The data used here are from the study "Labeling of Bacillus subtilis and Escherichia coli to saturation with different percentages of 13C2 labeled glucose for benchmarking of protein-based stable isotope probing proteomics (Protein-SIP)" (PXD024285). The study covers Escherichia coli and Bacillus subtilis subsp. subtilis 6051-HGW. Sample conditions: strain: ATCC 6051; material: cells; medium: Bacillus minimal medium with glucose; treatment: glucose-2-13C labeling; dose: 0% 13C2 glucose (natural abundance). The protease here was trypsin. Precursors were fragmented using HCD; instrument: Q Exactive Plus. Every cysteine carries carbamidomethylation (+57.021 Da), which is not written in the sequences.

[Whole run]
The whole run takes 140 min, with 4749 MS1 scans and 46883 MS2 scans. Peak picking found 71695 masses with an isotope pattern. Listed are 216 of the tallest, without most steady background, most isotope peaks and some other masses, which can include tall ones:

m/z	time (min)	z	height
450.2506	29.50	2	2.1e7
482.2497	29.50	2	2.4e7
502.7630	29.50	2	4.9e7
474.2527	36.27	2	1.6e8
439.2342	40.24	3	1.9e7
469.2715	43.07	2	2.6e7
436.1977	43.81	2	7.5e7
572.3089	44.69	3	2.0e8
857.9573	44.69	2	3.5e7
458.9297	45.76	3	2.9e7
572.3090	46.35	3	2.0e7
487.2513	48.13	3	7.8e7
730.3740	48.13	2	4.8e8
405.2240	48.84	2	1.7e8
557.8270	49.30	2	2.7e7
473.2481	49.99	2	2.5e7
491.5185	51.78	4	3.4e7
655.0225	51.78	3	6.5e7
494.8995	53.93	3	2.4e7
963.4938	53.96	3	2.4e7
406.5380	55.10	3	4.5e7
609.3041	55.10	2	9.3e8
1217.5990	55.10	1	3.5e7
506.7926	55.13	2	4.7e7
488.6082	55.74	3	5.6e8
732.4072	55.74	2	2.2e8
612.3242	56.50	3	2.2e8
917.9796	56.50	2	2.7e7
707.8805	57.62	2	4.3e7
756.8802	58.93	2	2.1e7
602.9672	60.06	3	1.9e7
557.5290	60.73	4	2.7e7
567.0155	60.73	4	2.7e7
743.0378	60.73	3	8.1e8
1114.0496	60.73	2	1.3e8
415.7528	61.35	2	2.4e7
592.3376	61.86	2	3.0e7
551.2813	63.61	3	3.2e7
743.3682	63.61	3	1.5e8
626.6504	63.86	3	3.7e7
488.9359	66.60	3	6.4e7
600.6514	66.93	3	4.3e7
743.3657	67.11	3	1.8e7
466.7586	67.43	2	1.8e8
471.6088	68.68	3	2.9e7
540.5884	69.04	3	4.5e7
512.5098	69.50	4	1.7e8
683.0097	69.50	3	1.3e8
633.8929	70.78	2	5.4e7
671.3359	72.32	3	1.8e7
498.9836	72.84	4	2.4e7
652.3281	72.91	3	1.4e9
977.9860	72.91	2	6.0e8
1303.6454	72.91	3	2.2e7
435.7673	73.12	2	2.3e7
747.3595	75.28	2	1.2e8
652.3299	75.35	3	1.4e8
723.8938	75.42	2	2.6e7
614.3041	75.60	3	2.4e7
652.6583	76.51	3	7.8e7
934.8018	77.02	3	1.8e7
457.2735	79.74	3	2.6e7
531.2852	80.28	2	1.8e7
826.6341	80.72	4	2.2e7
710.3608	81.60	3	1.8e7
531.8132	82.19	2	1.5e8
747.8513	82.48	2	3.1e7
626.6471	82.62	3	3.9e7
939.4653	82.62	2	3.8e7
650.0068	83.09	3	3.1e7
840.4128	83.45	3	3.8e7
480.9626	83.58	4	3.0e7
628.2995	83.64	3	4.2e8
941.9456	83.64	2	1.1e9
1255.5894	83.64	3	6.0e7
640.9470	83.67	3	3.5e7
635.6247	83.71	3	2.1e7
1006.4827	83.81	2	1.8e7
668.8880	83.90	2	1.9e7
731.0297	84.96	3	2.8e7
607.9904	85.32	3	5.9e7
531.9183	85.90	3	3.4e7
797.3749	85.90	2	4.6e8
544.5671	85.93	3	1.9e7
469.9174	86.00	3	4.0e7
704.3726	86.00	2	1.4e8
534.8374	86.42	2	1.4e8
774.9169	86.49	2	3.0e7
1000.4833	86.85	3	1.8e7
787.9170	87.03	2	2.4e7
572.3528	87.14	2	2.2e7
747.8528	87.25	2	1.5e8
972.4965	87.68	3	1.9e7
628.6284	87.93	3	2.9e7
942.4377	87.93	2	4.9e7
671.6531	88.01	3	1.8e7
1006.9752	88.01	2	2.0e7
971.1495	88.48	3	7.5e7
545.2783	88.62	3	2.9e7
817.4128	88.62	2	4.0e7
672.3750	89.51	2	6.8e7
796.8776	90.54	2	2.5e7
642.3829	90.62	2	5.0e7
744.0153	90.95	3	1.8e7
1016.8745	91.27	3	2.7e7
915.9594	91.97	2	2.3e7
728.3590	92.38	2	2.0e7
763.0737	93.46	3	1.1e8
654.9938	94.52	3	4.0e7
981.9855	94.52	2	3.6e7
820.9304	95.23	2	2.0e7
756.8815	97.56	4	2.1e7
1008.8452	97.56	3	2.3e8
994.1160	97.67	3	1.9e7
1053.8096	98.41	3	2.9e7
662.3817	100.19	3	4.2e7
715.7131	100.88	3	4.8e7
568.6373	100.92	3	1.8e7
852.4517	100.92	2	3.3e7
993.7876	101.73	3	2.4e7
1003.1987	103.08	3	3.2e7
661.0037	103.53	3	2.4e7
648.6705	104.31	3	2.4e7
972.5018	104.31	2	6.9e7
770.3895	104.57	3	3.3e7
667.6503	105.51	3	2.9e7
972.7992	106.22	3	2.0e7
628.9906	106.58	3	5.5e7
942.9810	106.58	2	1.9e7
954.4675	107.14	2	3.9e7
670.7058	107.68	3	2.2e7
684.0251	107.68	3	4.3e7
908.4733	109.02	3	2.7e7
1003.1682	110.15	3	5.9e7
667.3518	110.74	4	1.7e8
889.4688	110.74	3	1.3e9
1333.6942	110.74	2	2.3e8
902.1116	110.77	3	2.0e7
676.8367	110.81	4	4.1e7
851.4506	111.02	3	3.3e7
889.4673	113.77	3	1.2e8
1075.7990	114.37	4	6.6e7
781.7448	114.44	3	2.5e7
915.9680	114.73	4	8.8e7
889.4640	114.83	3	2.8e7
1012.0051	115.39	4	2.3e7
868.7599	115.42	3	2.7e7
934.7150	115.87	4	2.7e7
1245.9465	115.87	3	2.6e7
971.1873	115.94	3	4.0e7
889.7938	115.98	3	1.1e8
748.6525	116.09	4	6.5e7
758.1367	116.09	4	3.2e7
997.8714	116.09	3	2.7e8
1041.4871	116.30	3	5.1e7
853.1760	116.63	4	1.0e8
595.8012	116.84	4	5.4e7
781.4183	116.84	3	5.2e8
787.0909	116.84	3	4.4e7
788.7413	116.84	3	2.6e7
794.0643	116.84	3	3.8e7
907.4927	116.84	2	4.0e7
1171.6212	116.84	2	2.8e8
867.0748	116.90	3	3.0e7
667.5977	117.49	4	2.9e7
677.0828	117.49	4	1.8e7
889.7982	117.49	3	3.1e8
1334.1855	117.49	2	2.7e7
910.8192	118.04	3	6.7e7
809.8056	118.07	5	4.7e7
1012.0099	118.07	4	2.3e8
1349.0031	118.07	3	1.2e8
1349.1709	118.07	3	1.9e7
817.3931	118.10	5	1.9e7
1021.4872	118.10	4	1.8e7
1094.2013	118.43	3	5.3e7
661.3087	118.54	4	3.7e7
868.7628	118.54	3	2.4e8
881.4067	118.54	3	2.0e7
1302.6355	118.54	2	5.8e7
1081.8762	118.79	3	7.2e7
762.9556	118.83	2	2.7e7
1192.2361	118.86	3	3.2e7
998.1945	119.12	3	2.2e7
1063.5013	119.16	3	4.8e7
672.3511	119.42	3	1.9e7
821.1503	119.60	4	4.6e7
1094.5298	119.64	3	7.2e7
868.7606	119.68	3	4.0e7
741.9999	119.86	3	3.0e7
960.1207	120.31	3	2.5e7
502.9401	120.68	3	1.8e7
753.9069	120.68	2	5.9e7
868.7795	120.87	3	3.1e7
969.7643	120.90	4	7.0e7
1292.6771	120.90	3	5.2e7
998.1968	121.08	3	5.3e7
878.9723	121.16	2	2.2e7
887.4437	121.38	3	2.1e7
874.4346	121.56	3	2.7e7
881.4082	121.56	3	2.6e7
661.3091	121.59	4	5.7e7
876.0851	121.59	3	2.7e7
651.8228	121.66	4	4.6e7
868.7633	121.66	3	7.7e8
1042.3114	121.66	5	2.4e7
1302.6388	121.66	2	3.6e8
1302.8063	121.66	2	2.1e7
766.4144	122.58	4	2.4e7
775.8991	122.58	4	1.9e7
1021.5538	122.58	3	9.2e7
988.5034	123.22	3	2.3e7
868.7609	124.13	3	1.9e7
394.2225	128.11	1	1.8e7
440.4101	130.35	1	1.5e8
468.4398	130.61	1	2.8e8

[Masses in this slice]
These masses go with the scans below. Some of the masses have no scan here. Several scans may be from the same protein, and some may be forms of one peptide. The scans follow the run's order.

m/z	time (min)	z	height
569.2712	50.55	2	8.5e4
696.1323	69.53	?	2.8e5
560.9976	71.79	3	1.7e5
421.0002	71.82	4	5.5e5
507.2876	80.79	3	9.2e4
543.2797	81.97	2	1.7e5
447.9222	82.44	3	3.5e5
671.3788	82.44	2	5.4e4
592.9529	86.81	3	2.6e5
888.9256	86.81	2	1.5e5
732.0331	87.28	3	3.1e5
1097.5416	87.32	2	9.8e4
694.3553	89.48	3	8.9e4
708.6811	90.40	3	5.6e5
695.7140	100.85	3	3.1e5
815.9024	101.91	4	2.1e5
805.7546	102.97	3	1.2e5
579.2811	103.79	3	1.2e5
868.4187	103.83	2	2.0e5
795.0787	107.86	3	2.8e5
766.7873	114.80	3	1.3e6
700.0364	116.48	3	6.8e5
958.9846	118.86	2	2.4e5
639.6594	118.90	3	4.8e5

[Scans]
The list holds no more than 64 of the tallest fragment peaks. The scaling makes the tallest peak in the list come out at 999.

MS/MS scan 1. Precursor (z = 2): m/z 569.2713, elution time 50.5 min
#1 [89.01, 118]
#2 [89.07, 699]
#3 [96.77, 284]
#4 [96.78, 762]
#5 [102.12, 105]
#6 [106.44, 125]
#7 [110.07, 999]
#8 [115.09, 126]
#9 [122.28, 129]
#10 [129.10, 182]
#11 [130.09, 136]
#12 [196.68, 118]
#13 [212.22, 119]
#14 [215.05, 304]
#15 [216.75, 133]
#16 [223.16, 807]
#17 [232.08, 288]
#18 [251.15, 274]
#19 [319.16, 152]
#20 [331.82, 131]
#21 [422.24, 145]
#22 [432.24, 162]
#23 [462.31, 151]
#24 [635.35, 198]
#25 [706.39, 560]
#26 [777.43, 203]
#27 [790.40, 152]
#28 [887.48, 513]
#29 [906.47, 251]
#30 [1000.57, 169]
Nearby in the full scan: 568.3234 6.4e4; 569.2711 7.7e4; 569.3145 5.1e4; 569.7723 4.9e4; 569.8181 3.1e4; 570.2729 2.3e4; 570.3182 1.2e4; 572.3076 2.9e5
Proposed peptides:
  ACEAAAAAFGAK - fairly high, 90%
Peak identities:
129.10	y1-H2O
130.09	y1-NH3
232.08	b2
422.24	y4
635.35	y7
706.39	y8
777.43	y9
906.47	y10

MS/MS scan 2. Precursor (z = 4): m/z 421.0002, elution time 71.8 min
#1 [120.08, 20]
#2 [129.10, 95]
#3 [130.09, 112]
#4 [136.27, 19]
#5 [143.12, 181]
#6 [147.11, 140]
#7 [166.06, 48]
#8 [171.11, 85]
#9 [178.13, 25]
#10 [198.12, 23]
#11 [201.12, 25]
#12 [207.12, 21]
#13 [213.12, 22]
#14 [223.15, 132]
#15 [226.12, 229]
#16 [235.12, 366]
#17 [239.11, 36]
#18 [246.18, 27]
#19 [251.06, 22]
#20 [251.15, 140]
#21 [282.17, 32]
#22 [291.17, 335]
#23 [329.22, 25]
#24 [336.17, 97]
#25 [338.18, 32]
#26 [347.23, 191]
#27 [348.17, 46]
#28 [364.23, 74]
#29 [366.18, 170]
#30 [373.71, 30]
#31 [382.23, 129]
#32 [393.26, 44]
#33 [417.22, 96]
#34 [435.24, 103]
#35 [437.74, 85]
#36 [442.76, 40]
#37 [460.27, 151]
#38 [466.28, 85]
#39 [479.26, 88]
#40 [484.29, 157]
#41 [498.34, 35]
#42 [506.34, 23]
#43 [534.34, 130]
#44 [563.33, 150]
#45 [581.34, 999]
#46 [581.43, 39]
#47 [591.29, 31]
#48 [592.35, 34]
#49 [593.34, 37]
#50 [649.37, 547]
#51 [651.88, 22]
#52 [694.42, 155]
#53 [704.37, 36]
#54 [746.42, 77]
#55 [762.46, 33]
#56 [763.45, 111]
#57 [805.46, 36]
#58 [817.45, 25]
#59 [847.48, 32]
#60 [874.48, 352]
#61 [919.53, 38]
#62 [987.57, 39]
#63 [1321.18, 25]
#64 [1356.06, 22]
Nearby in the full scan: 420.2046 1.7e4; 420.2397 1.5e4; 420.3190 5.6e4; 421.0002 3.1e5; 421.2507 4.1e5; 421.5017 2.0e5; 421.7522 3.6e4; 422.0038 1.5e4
Proposed peptides:
  LGLIHIDPQIPHTVK - high, 99%
Peak identities:
129.10	y1-H2O
130.09	y1-NH3
143.12	a2
147.11	y1
171.11	b2
198.12	internal-PQ-CO
201.12	internal-TV
207.12	internal-PH-CO
223.15	internal-IH-CO
226.12	internal-PQ
235.12	internal-PH
239.11	internal-HT
246.18	y2
251.15	internal-IH
282.17	y5-H2O^2
291.17	y5^2
329.22	y3-H2O
336.17	internal-PHT
338.18	internal-HTV
347.23	y3
364.23	internal-LIH
366.18	internal-HID
435.24	internal-PHTV
460.27	y8^2
466.28	y4-H2O
479.26	internal-IHID
484.29	y4
506.34	a5
534.34	b5
563.33	y5-H2O
581.34	y5
694.42	y6
762.46	b7
805.46	y7-NH3
919.53	y8

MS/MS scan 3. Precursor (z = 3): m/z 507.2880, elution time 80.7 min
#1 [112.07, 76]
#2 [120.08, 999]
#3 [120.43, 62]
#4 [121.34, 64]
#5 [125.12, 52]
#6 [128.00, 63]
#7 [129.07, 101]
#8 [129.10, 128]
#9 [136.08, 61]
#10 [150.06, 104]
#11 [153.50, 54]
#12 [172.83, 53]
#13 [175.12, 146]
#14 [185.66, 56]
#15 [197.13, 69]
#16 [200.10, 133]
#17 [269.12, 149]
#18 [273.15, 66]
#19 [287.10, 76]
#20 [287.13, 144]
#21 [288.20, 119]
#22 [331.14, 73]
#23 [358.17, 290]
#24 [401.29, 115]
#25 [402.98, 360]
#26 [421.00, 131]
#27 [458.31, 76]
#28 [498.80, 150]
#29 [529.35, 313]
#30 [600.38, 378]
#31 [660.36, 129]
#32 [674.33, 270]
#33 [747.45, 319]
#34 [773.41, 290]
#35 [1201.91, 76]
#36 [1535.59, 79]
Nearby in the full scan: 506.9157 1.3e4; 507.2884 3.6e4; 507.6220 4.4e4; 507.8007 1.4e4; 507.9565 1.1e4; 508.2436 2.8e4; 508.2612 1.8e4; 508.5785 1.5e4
Proposed peptides:
  KLSESEVFAQLIR - high, 99%
Peak identities:
120.08	imm. F
175.12	y1
200.10	internal-AQ
273.15	b5^2
288.20	y2
401.29	y3
529.35	y4
600.38	y5
674.33	b6
747.45	y6
773.41	b7

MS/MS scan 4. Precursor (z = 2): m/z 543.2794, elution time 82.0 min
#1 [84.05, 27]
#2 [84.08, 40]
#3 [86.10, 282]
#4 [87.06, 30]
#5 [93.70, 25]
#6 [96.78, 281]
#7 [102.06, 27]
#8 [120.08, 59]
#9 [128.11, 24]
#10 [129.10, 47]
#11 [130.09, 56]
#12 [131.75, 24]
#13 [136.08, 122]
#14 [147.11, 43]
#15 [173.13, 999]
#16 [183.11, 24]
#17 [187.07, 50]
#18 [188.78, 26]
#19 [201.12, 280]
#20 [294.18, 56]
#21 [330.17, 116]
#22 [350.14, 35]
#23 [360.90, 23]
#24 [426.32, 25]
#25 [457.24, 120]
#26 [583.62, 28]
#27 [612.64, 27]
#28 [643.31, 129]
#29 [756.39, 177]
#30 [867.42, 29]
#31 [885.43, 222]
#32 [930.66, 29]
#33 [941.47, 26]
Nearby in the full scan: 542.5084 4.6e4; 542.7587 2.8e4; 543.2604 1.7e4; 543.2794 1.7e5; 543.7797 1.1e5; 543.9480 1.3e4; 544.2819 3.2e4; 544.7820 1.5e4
Proposed peptides:
  SLELGEYFK - high, 99%
Peak identities:
84.05	imm. E-H2O
84.08	imm. K-NH3
86.10	imm. L/I
102.06	imm. E
120.08	imm. F
129.10	y1-H2O
130.09	y1-NH3
136.08	imm. Y
147.11	y1
173.13	a2
183.11	b2-H2O
187.07	internal-GE
201.12	b2
294.18	y2
330.17	b3
457.24	y3
643.31	y5
756.39	y6
867.42	y7-H2O
885.43	y7

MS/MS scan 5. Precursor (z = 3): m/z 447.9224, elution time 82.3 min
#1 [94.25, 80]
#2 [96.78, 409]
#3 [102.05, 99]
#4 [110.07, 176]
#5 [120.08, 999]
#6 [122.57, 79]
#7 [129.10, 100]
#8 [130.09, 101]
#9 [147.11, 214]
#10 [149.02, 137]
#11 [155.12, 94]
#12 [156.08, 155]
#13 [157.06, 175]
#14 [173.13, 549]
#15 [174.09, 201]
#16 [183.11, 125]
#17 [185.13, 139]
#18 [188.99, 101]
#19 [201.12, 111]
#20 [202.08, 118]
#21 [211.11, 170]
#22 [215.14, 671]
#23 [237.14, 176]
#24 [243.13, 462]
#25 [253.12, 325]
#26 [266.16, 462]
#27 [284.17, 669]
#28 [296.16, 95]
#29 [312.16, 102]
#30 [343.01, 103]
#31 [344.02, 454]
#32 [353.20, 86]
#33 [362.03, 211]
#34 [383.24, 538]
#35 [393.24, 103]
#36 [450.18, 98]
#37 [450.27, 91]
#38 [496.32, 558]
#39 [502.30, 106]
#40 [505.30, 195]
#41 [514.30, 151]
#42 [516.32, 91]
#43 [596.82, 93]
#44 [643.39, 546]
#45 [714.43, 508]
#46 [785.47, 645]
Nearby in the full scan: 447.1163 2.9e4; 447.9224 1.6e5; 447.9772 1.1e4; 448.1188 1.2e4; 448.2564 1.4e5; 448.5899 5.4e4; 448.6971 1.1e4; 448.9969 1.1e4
Proposed peptides:
  NSIEIAAFLVHK - high, 99%
Peak identities:
102.05	imm. E
110.07	imm. H
120.08	imm. F
129.10	y1-H2O
130.09	y1-NH3
147.11	y1
173.13	internal-SI-CO
174.09	a2
183.11	internal-SI-H2O
185.13	internal-IA
201.12	internal-SI
202.08	b2
215.14	internal-IE-CO
237.14	internal-VH
243.13	internal-IE
266.16	y2-H2O
284.17	y2
383.24	y3
393.24	y7^2
496.32	y4
505.30	y9-H2O^2
514.30	y9^2
643.39	y5
714.43	y6
785.47	y7

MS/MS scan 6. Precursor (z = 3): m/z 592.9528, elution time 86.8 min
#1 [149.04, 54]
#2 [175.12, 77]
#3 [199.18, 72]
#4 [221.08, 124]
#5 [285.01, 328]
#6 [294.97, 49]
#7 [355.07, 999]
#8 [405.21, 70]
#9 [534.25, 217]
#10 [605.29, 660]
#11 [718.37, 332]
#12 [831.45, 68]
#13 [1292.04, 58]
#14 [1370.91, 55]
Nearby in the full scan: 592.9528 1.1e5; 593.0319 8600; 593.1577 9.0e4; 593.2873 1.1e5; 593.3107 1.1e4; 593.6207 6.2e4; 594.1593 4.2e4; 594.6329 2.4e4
Proposed peptides:
  AQTNEAMEALIAETER - fairly high, 90%
Peak identities:
175.12	y1
405.21	y3
534.25	y4
605.29	y5
718.37	y6
831.45	y7

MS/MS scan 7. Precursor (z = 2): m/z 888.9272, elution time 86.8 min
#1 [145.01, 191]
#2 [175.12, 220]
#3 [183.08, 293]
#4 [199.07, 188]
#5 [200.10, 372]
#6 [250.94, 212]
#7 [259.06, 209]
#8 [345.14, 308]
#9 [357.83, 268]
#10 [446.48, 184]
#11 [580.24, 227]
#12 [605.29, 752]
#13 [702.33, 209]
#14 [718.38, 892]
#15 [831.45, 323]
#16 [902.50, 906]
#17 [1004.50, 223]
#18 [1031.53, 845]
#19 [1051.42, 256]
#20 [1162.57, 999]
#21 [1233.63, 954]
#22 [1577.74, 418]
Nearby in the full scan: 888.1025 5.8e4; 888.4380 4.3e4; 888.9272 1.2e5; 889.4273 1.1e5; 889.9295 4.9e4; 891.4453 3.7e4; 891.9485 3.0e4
The same neutral mass as scan 6, at another charge and at about the same time. Recurring here: scan 6's y1, y5, y6 and y7.
Proposed peptides:
  AQTNEAMEALIAETER - high, 99%
Peak identities:
175.12	y1
183.08	b2-NH3
200.10	b2
345.14	internal-TNE
605.29	y5
718.38	y6
831.45	y7
902.50	y8
1031.53	y9
1162.57	y10
1233.63	y11
1577.74	y14

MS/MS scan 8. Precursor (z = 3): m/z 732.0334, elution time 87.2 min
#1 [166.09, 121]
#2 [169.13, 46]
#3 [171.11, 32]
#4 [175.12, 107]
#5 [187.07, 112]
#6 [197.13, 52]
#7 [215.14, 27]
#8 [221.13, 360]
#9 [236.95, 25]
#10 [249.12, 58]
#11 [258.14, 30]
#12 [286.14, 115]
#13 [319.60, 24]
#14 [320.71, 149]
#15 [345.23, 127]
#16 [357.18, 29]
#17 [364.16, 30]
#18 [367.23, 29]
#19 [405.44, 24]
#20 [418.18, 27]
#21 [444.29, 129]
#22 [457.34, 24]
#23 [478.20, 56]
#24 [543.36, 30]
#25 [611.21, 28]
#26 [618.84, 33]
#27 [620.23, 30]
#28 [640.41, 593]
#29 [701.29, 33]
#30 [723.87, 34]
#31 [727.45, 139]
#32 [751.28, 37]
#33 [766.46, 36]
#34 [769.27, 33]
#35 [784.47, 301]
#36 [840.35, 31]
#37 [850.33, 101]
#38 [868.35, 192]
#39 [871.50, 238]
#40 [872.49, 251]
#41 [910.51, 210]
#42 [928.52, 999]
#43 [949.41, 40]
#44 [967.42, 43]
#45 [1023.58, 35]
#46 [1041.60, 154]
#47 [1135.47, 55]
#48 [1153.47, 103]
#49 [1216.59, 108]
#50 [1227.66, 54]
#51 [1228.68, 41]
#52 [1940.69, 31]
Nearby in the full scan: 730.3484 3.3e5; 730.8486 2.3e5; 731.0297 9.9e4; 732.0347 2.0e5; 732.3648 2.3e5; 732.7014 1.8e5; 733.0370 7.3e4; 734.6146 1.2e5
Proposed peptides:
  TFSDCTGVVGEIGSGSPVVAVR - high, 99%
Peak identities:
169.13	internal-PV-CO
171.11	internal-IG
175.12	y1
187.07	internal-GE
197.13	internal-PV
221.13	a2
249.12	b2
258.14	internal-TGV
286.14	internal-VGE
320.71	y6^2
345.23	y3
357.18	internal-GEIG
367.23	internal-PVVA
418.18	internal-CTGV
444.29	y4
543.36	y5
611.21	b5
640.41	y6
727.45	y7
751.28	b7-H2O
766.46	y8-H2O
784.47	y8
840.35	a8
850.33	b8-H2O
868.35	b8
871.50	y9
910.51	y10-H2O
928.52	y10
949.41	b9-H2O
967.42	b9
1041.60	y11
1135.47	b11-H2O
1153.47	b11
1227.66	y13

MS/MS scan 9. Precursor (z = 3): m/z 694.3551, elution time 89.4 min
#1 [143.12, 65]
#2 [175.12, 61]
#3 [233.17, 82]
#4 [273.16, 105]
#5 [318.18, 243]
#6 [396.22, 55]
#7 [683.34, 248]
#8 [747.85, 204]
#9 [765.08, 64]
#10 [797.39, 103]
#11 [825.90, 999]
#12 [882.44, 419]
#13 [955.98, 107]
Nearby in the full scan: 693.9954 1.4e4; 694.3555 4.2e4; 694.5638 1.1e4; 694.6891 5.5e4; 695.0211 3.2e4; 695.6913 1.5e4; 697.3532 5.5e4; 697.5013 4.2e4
Proposed peptides:
  GLFIGVELTEAARPYCER - fairly high, 90%
Peak identities:
143.12	a2
175.12	y1
318.18	b3
683.34	y11^2
747.85	y12^2
797.39	y13^2
825.90	y14^2
882.44	y15^2
955.98	y16^2

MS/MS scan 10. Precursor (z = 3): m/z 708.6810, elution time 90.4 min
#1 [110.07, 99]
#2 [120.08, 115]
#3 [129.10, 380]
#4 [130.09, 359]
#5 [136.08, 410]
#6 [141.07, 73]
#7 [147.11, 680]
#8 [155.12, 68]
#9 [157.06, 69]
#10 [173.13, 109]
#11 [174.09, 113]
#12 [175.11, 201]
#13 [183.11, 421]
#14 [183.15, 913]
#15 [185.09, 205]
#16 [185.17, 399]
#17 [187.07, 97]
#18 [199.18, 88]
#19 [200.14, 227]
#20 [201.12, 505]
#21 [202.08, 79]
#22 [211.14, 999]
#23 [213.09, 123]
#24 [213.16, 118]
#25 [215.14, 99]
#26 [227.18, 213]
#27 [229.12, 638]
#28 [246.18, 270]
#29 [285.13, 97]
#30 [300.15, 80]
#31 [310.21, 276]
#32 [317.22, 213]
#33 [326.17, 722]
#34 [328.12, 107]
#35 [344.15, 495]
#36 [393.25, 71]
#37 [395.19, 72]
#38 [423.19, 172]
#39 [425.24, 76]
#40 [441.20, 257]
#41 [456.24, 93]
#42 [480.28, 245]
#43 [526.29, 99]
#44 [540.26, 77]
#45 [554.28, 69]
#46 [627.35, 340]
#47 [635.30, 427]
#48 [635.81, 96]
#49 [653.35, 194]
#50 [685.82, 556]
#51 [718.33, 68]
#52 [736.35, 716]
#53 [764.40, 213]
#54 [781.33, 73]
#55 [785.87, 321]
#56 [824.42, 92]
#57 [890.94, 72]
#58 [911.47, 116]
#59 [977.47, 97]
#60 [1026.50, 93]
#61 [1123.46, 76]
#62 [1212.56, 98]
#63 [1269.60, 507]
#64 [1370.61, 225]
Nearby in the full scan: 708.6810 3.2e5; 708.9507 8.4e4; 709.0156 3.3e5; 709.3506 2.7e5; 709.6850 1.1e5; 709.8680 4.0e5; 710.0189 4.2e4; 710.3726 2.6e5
Proposed peptides:
  LDDPLVTTGGEDFHFYAVK - high, 99%
Peak identities:
110.07	imm. H
120.08	imm. F
129.10	y1-H2O
130.09	y1-NH3
136.08	imm. Y
147.11	y1
183.15	internal-PL-CO
185.09	internal-DP-CO
185.17	internal-LV-CO
187.07	internal-GE
201.12	a2
211.14	internal-PL
213.09	internal-DP
213.16	internal-LV
229.12	b2
246.18	y2
285.13	internal-FH
310.21	internal-PLV
317.22	y3
326.17	internal-DPL
328.12	internal-DDP
344.15	b3
423.19	b4-H2O
425.24	internal-DPLV
441.20	b4
456.24	y7^2
480.28	y4
526.29	a5
554.28	b5
627.35	y5
635.30	y11^2
653.35	b6
685.82	y12^2
736.35	y13^2
764.40	y6
785.87	y14^2
890.94	y16^2
911.47	y7
1026.50	y8
1212.56	y10
1269.60	y11
1370.61	y12

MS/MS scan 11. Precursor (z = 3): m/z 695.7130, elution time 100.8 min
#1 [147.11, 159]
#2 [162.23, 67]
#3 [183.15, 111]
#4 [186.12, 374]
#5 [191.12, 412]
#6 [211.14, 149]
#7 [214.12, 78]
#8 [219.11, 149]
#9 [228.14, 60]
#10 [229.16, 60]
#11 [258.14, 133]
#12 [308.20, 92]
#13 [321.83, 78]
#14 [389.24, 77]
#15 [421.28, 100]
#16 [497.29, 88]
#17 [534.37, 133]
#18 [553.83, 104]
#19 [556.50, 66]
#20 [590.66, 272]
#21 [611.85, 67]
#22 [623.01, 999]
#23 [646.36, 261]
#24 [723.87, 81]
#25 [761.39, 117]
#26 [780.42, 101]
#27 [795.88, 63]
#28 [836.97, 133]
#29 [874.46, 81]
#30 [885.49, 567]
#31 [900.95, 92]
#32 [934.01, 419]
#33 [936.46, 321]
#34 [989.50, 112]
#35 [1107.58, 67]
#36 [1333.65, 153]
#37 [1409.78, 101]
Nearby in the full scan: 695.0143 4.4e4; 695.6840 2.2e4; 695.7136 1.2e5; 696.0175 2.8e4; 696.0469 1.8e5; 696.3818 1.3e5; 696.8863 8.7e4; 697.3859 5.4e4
Proposed peptides:
  FAPPLIISKEDLDWAIEK - high, 99%
Peak identities:
147.11	y1
183.15	internal-PL-CO
191.12	a2
211.14	internal-PL
219.11	b2
258.14	y2-H2O
308.20	internal-PPL
389.24	y3
421.28	internal-PPLI
534.37	internal-PPLII
590.66	y15^3
623.01	y16^3
646.36	y5
723.87	y12^2
761.39	y6
780.42	y13^2
836.97	y14^2
874.46	y7
885.49	y15^2
934.01	y16^2
989.50	y8
1333.65	y11

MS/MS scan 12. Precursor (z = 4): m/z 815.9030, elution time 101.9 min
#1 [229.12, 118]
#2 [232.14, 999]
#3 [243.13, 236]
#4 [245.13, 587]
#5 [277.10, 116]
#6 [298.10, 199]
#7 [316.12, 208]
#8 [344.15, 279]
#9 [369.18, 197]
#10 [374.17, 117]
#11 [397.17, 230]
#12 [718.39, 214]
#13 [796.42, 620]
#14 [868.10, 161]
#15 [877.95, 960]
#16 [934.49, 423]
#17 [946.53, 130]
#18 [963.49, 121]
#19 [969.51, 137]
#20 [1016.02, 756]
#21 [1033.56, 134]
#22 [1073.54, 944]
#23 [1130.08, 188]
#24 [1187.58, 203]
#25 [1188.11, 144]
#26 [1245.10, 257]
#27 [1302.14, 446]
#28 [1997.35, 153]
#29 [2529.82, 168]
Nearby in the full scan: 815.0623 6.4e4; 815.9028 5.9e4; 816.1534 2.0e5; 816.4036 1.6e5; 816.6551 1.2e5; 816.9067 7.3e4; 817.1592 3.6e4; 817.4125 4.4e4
Proposed peptides:
  MIEEGVLDDIDYLYGVHVRPIQETQN[+0.9840]GR - fairly high, 90%
Peak identities:
229.12	internal-LD
232.14	y2
243.13	internal-IE
245.13	b2
298.10	internal-EEG-H2O
316.12	internal-EEG
344.15	internal-LDD
374.17	b3
718.39	y12^2
796.42	y14^2
868.10	y22^3
877.95	y15^2
934.49	y16^2
1016.02	y17^2
1073.54	y18^2
1130.08	y19^2
1187.58	y20^2
1245.10	y21^2

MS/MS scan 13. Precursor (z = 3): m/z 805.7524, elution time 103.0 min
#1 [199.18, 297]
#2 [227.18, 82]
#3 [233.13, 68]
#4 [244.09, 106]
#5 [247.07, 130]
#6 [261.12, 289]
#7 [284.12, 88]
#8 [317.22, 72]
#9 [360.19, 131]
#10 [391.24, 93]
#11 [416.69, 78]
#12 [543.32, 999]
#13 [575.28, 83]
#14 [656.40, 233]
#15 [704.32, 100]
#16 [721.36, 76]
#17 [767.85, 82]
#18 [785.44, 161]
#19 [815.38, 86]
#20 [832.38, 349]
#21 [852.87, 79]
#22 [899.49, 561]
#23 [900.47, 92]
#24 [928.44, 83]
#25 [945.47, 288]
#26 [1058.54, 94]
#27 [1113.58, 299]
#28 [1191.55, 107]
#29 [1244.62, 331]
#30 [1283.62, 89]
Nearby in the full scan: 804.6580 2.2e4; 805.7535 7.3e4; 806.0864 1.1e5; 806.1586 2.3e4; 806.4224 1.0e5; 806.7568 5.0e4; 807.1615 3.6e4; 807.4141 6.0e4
Proposed peptides:
  LIPYVTNEQIMDVNELPEGIK - fairly high, 90%
Peak identities:
199.18	a2
227.18	b2
233.13	internal-PY-CO
244.09	internal-NE
247.07	internal-MD
261.12	internal-PY
284.12	internal-PEG
317.22	y3
360.19	internal-PYV
543.32	y5
656.40	y6
704.32	internal-PYVTNE
785.44	y7
899.49	y8
1058.54	b9
1113.58	y10
1244.62	y11

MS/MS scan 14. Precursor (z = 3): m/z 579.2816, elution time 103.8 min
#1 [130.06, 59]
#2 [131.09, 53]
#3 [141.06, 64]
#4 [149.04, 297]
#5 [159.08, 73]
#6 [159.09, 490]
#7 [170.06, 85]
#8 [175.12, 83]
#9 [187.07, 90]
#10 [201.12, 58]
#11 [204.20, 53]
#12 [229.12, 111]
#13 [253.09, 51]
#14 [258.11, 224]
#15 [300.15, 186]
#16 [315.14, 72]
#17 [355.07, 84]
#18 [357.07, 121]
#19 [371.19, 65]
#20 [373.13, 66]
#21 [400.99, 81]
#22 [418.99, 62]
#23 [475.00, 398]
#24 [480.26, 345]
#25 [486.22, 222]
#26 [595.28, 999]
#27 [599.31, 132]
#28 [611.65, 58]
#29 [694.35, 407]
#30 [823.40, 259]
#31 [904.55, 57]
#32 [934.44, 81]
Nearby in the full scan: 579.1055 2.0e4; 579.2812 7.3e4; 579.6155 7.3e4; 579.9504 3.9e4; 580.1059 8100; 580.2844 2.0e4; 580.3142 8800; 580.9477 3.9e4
Proposed peptides:
  ADIDALWQEVN[+0.9840]GTFR - high, 99%
Peak identities:
159.08	a2
159.09	imm. W
175.12	y1
187.07	b2
201.12	internal-DI-CO
229.12	internal-DI
258.11	internal-QE
300.15	b3
315.14	internal-WQ
480.26	y4
486.22	b5
595.28	y5
599.31	b6
694.35	y6
823.40	y7
934.44	y8-NH3

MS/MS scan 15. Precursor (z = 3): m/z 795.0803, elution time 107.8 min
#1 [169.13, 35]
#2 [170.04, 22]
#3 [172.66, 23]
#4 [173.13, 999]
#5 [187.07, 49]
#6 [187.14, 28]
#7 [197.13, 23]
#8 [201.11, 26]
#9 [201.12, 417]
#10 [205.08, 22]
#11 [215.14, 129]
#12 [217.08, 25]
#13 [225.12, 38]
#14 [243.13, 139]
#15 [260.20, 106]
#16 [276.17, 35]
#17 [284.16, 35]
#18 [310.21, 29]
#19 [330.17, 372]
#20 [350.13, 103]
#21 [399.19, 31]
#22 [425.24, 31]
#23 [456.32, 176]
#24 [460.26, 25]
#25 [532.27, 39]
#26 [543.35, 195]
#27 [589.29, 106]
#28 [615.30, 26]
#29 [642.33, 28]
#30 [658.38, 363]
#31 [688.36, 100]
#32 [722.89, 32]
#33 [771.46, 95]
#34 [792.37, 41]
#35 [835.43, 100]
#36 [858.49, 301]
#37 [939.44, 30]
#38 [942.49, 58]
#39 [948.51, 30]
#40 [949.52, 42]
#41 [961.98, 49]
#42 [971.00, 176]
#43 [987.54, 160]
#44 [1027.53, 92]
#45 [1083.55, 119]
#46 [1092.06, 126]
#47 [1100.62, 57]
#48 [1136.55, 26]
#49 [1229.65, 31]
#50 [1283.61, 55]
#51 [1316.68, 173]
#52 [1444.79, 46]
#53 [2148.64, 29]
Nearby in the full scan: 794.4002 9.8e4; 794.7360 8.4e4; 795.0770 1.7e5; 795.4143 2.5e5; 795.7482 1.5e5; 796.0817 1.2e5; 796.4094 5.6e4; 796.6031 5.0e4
Compared with scan 4, this peptide measures about 1297.67 Da heavier. Recurring here: that scan's b2 and b3. Moved by the same mass: scan 4's y1 to 1444.79 (y13 here).
Proposed peptides:
  SLELGEYFKSELESIDSPVIK - high, 99%
Peak identities:
169.13	internal-PV-CO
173.13	a2
187.07	internal-GE
197.13	internal-PV
201.12	b2
215.14	internal-LE-CO
217.08	internal-SE
225.12	internal-LE-H2O
243.13	internal-LE
260.20	y2
276.17	internal-FK
284.16	internal-SPV
310.21	internal-PVI
330.17	b3
350.13	internal-GEY
399.19	internal-DSPV
425.24	b4-H2O
456.32	y4
543.35	y5
658.38	y6
722.89	y13^2
771.46	y7
792.37	b7
858.49	y8
939.44	b8
942.49	y16^2
961.98	y17-H2O^2
971.00	y17^2
987.54	y9
1027.53	y18^2
1083.55	y19-NH3^2
1092.06	y19^2
1100.62	y10
1136.55	b10-H2O
1229.65	y11
1283.61	b11
1316.68	y12
1444.79	y13

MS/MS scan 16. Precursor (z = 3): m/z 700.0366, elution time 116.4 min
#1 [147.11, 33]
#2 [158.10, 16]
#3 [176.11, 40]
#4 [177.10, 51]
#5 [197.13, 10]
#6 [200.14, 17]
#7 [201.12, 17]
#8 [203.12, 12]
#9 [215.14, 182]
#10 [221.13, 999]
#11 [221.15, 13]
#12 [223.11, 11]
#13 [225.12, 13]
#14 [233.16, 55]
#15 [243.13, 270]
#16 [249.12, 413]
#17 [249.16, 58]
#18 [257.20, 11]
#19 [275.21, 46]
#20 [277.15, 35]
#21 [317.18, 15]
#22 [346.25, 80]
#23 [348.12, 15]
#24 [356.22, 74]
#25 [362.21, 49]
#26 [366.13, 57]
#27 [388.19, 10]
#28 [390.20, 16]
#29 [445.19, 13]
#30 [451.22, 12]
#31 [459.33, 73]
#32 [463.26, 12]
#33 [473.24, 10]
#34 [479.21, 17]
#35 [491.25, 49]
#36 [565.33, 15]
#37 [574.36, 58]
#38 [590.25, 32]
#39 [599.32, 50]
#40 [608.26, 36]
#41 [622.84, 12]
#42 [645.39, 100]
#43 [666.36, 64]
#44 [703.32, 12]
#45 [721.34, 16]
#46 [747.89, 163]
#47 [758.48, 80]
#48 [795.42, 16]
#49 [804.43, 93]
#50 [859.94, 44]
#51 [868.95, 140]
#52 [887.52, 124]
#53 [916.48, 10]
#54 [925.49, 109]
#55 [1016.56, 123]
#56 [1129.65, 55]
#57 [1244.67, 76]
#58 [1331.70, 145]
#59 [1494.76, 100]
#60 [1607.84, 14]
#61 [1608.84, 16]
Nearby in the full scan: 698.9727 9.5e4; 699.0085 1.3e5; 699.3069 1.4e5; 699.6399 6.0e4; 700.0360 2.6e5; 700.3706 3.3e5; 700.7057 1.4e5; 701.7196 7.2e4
Proposed peptides:
  TFIEIYSDLEELADIAKK - high, 99%
Peak identities:
147.11	y1
200.14	internal-AK
215.14	internal-IE-CO
221.13	a2
225.12	internal-IE-H2O
243.13	internal-IE
249.12	b2
249.16	internal-IY-CO
257.20	y2-H2O
275.21	y2
277.15	internal-IY
346.25	y3
348.12	internal-YSD-H2O
356.22	internal-IEI
362.21	b3
366.13	internal-YSD
390.20	internal-FIE
445.19	internal-SDLE
459.33	y4
463.26	a4
473.24	b4-H2O
479.21	internal-IYSD
491.25	b4
565.33	y10^2
574.36	y5
622.84	y11^2
645.39	y6
666.36	y12^2
747.89	y13^2
758.48	y7
795.42	y14-H2O^2
804.43	y14^2
859.94	y15-H2O^2
868.95	y15^2
887.52	y8
916.48	y16-H2O^2
925.49	y16^2
1016.56	y9
1129.65	y10
1244.67	y11
1331.70	y12
1494.76	y13
1607.84	y14
1608.84	y14+i

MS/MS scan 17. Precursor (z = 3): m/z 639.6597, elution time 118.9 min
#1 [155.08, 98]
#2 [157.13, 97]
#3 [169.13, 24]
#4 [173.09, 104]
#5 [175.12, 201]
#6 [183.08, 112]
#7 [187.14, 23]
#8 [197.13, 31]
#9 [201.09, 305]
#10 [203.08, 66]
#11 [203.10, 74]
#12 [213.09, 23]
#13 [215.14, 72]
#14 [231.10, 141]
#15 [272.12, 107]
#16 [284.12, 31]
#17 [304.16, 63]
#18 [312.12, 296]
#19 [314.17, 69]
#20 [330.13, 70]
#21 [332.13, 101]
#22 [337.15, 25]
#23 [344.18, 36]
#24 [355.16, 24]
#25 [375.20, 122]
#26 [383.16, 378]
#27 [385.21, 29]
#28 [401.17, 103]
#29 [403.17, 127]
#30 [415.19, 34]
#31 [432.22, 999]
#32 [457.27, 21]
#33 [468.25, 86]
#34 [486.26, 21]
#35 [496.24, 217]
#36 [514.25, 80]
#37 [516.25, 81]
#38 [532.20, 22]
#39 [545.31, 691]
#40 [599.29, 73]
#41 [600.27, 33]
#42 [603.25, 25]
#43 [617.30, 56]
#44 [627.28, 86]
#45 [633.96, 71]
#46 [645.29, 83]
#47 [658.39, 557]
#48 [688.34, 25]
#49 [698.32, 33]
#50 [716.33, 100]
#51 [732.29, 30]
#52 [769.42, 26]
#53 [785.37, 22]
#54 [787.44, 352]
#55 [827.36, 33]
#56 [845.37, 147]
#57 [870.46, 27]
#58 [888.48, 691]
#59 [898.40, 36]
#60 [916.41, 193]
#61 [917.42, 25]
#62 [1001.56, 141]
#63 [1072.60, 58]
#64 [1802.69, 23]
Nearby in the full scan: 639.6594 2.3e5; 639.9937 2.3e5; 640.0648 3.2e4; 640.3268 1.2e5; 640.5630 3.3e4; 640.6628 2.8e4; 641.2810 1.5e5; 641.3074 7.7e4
Proposed peptides:
  EAEAIMAEAITEIIGAER - high, 99%
Peak identities:
173.09	a2
175.12	y1
183.08	b2-H2O
187.14	internal-IT-CO
197.13	internal-IT-H2O
201.09	b2
203.08	internal-MA
203.10	internal-TE-CO
213.09	internal-TE-H2O
215.14	internal-IT
231.10	internal-TE
272.12	internal-AEA
304.16	y2
312.12	b3-H2O
314.17	internal-EAI
330.13	b3
332.13	internal-MAE
344.18	internal-ITE
375.20	y3
383.16	b4-H2O
385.21	internal-AEAI
401.17	b4
403.17	internal-MAEA
415.19	y4-NH3
432.22	y4
457.27	internal-ITEI
496.24	b5-H2O
514.25	b5
545.31	y5
617.30	a6
627.28	b6-H2O
645.29	b6
658.39	y6
688.34	a7
698.32	b7-H2O
716.33	b7
769.42	y7-H2O
787.44	y7
827.36	b8-H2O
845.37	b8
870.46	y8-H2O
888.48	y8
898.40	b9-H2O
916.41	b9
1001.56	y9
1072.60	y10

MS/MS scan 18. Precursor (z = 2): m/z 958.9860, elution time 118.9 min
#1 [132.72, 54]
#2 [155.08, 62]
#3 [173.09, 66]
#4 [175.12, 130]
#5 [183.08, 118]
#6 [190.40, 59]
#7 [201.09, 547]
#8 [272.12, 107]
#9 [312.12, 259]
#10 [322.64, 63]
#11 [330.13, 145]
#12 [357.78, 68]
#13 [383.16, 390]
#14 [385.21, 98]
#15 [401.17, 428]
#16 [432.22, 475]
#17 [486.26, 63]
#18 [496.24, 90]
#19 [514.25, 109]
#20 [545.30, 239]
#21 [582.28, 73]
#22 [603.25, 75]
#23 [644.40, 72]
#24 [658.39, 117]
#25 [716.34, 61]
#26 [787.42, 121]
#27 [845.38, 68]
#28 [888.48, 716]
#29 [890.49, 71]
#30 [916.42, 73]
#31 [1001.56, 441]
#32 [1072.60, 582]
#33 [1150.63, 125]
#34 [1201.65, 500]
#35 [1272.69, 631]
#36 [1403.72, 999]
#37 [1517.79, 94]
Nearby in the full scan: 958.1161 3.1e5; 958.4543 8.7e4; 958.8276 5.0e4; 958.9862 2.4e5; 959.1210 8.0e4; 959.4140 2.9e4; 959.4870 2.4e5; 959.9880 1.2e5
Same neutral mass as scan 17, in a different charge state and at about the same time. The peaks in common include that scan's y1, y4, y5, y6, y7, y8, y9 and y10.
Proposed peptides:
  EAEAIMAEAITEIIGAER - high, 99%
Peak identities:
173.09	a2
175.12	y1
183.08	b2-H2O
201.09	b2
272.12	internal-AEA
312.12	b3-H2O
330.13	b3
383.16	b4-H2O
401.17	b4
432.22	y4
486.26	a5
496.24	b5-H2O
514.25	b5
545.30	y5
658.39	y6
787.42	y7
845.38	b8
888.48	y8
916.42	b9
1001.56	y9
1072.60	y10
1201.65	y11
1272.69	y12
1403.72	y13

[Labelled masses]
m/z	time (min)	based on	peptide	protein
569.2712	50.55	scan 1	ACEAAAAAFGAK	amhX
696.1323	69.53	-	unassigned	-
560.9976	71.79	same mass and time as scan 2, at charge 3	LGLIHIDPQIPHTVK	amhX
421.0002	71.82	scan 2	LGLIHIDPQIPHTVK	amhX
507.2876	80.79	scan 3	KLSESEVFAQLIR	isp
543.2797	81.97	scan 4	SLELGEYFK	rocD
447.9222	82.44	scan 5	NSIEIAAFLVHK	amhX
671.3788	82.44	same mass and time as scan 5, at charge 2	NSIEIAAFLVHK	amhX
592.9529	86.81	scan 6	AQTNEAMEALIAETER	amhX
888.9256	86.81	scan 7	AQTNEAMEALIAETER	amhX
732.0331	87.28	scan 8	TFSDCTGVVGEIGSGSPVVAVR	amhX
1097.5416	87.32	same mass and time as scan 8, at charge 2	TFSDCTGVVGEIGSGSPVVAVR	amhX
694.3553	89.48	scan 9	GLFIGVELTEAARPYCER	rocD
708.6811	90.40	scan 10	LDDPLVTTGGEDFHFYAVK	amhX
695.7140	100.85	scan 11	FAPPLIISKEDLDWAIEK	rocD
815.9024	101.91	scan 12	MIEEGVLDDIDYLYGVHVRPIQETQN[+0.9840]GR	amhX
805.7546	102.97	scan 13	LIPYVTNEQIMDVNELPEGIK	isp
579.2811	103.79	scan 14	ADIDALWQEVN[+0.9840]GTFR	amhX
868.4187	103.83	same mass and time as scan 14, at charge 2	ADIDALWQEVN[+0.9840]GTFR	amhX
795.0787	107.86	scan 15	SLELGEYFKSELESIDSPVIK	rocD
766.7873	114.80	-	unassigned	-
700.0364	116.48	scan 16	TFIEIYSDLEELADIAKK	degR
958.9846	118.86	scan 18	EAEAIMAEAITEIIGAER	amhX
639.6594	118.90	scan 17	EAEAIMAEAITEIIGAER	amhX

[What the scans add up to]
- Scans 1, 2, 5, 6, 7, 8, 10, 12, 14, 17 and 18: 9 peptides of Amidohydrolase AmhX (amhX, P54983). These scans cover residues 49-85, 134-161, 193-219, 245-272 and 289-325 of its 383 residues.
- Scans 3 and 13: 2 peptides of Major intracellular serine protease (isp, P11018). These scans cover residues 7-27 and 270-282 of its 319 residues.
- Scans 4, 9, 11 and 15: 4 peptides of Ornithine aminotransferase (rocD, P38021). These scans cover residues 315-335, 341-358 and 376-393 of its 401 residues.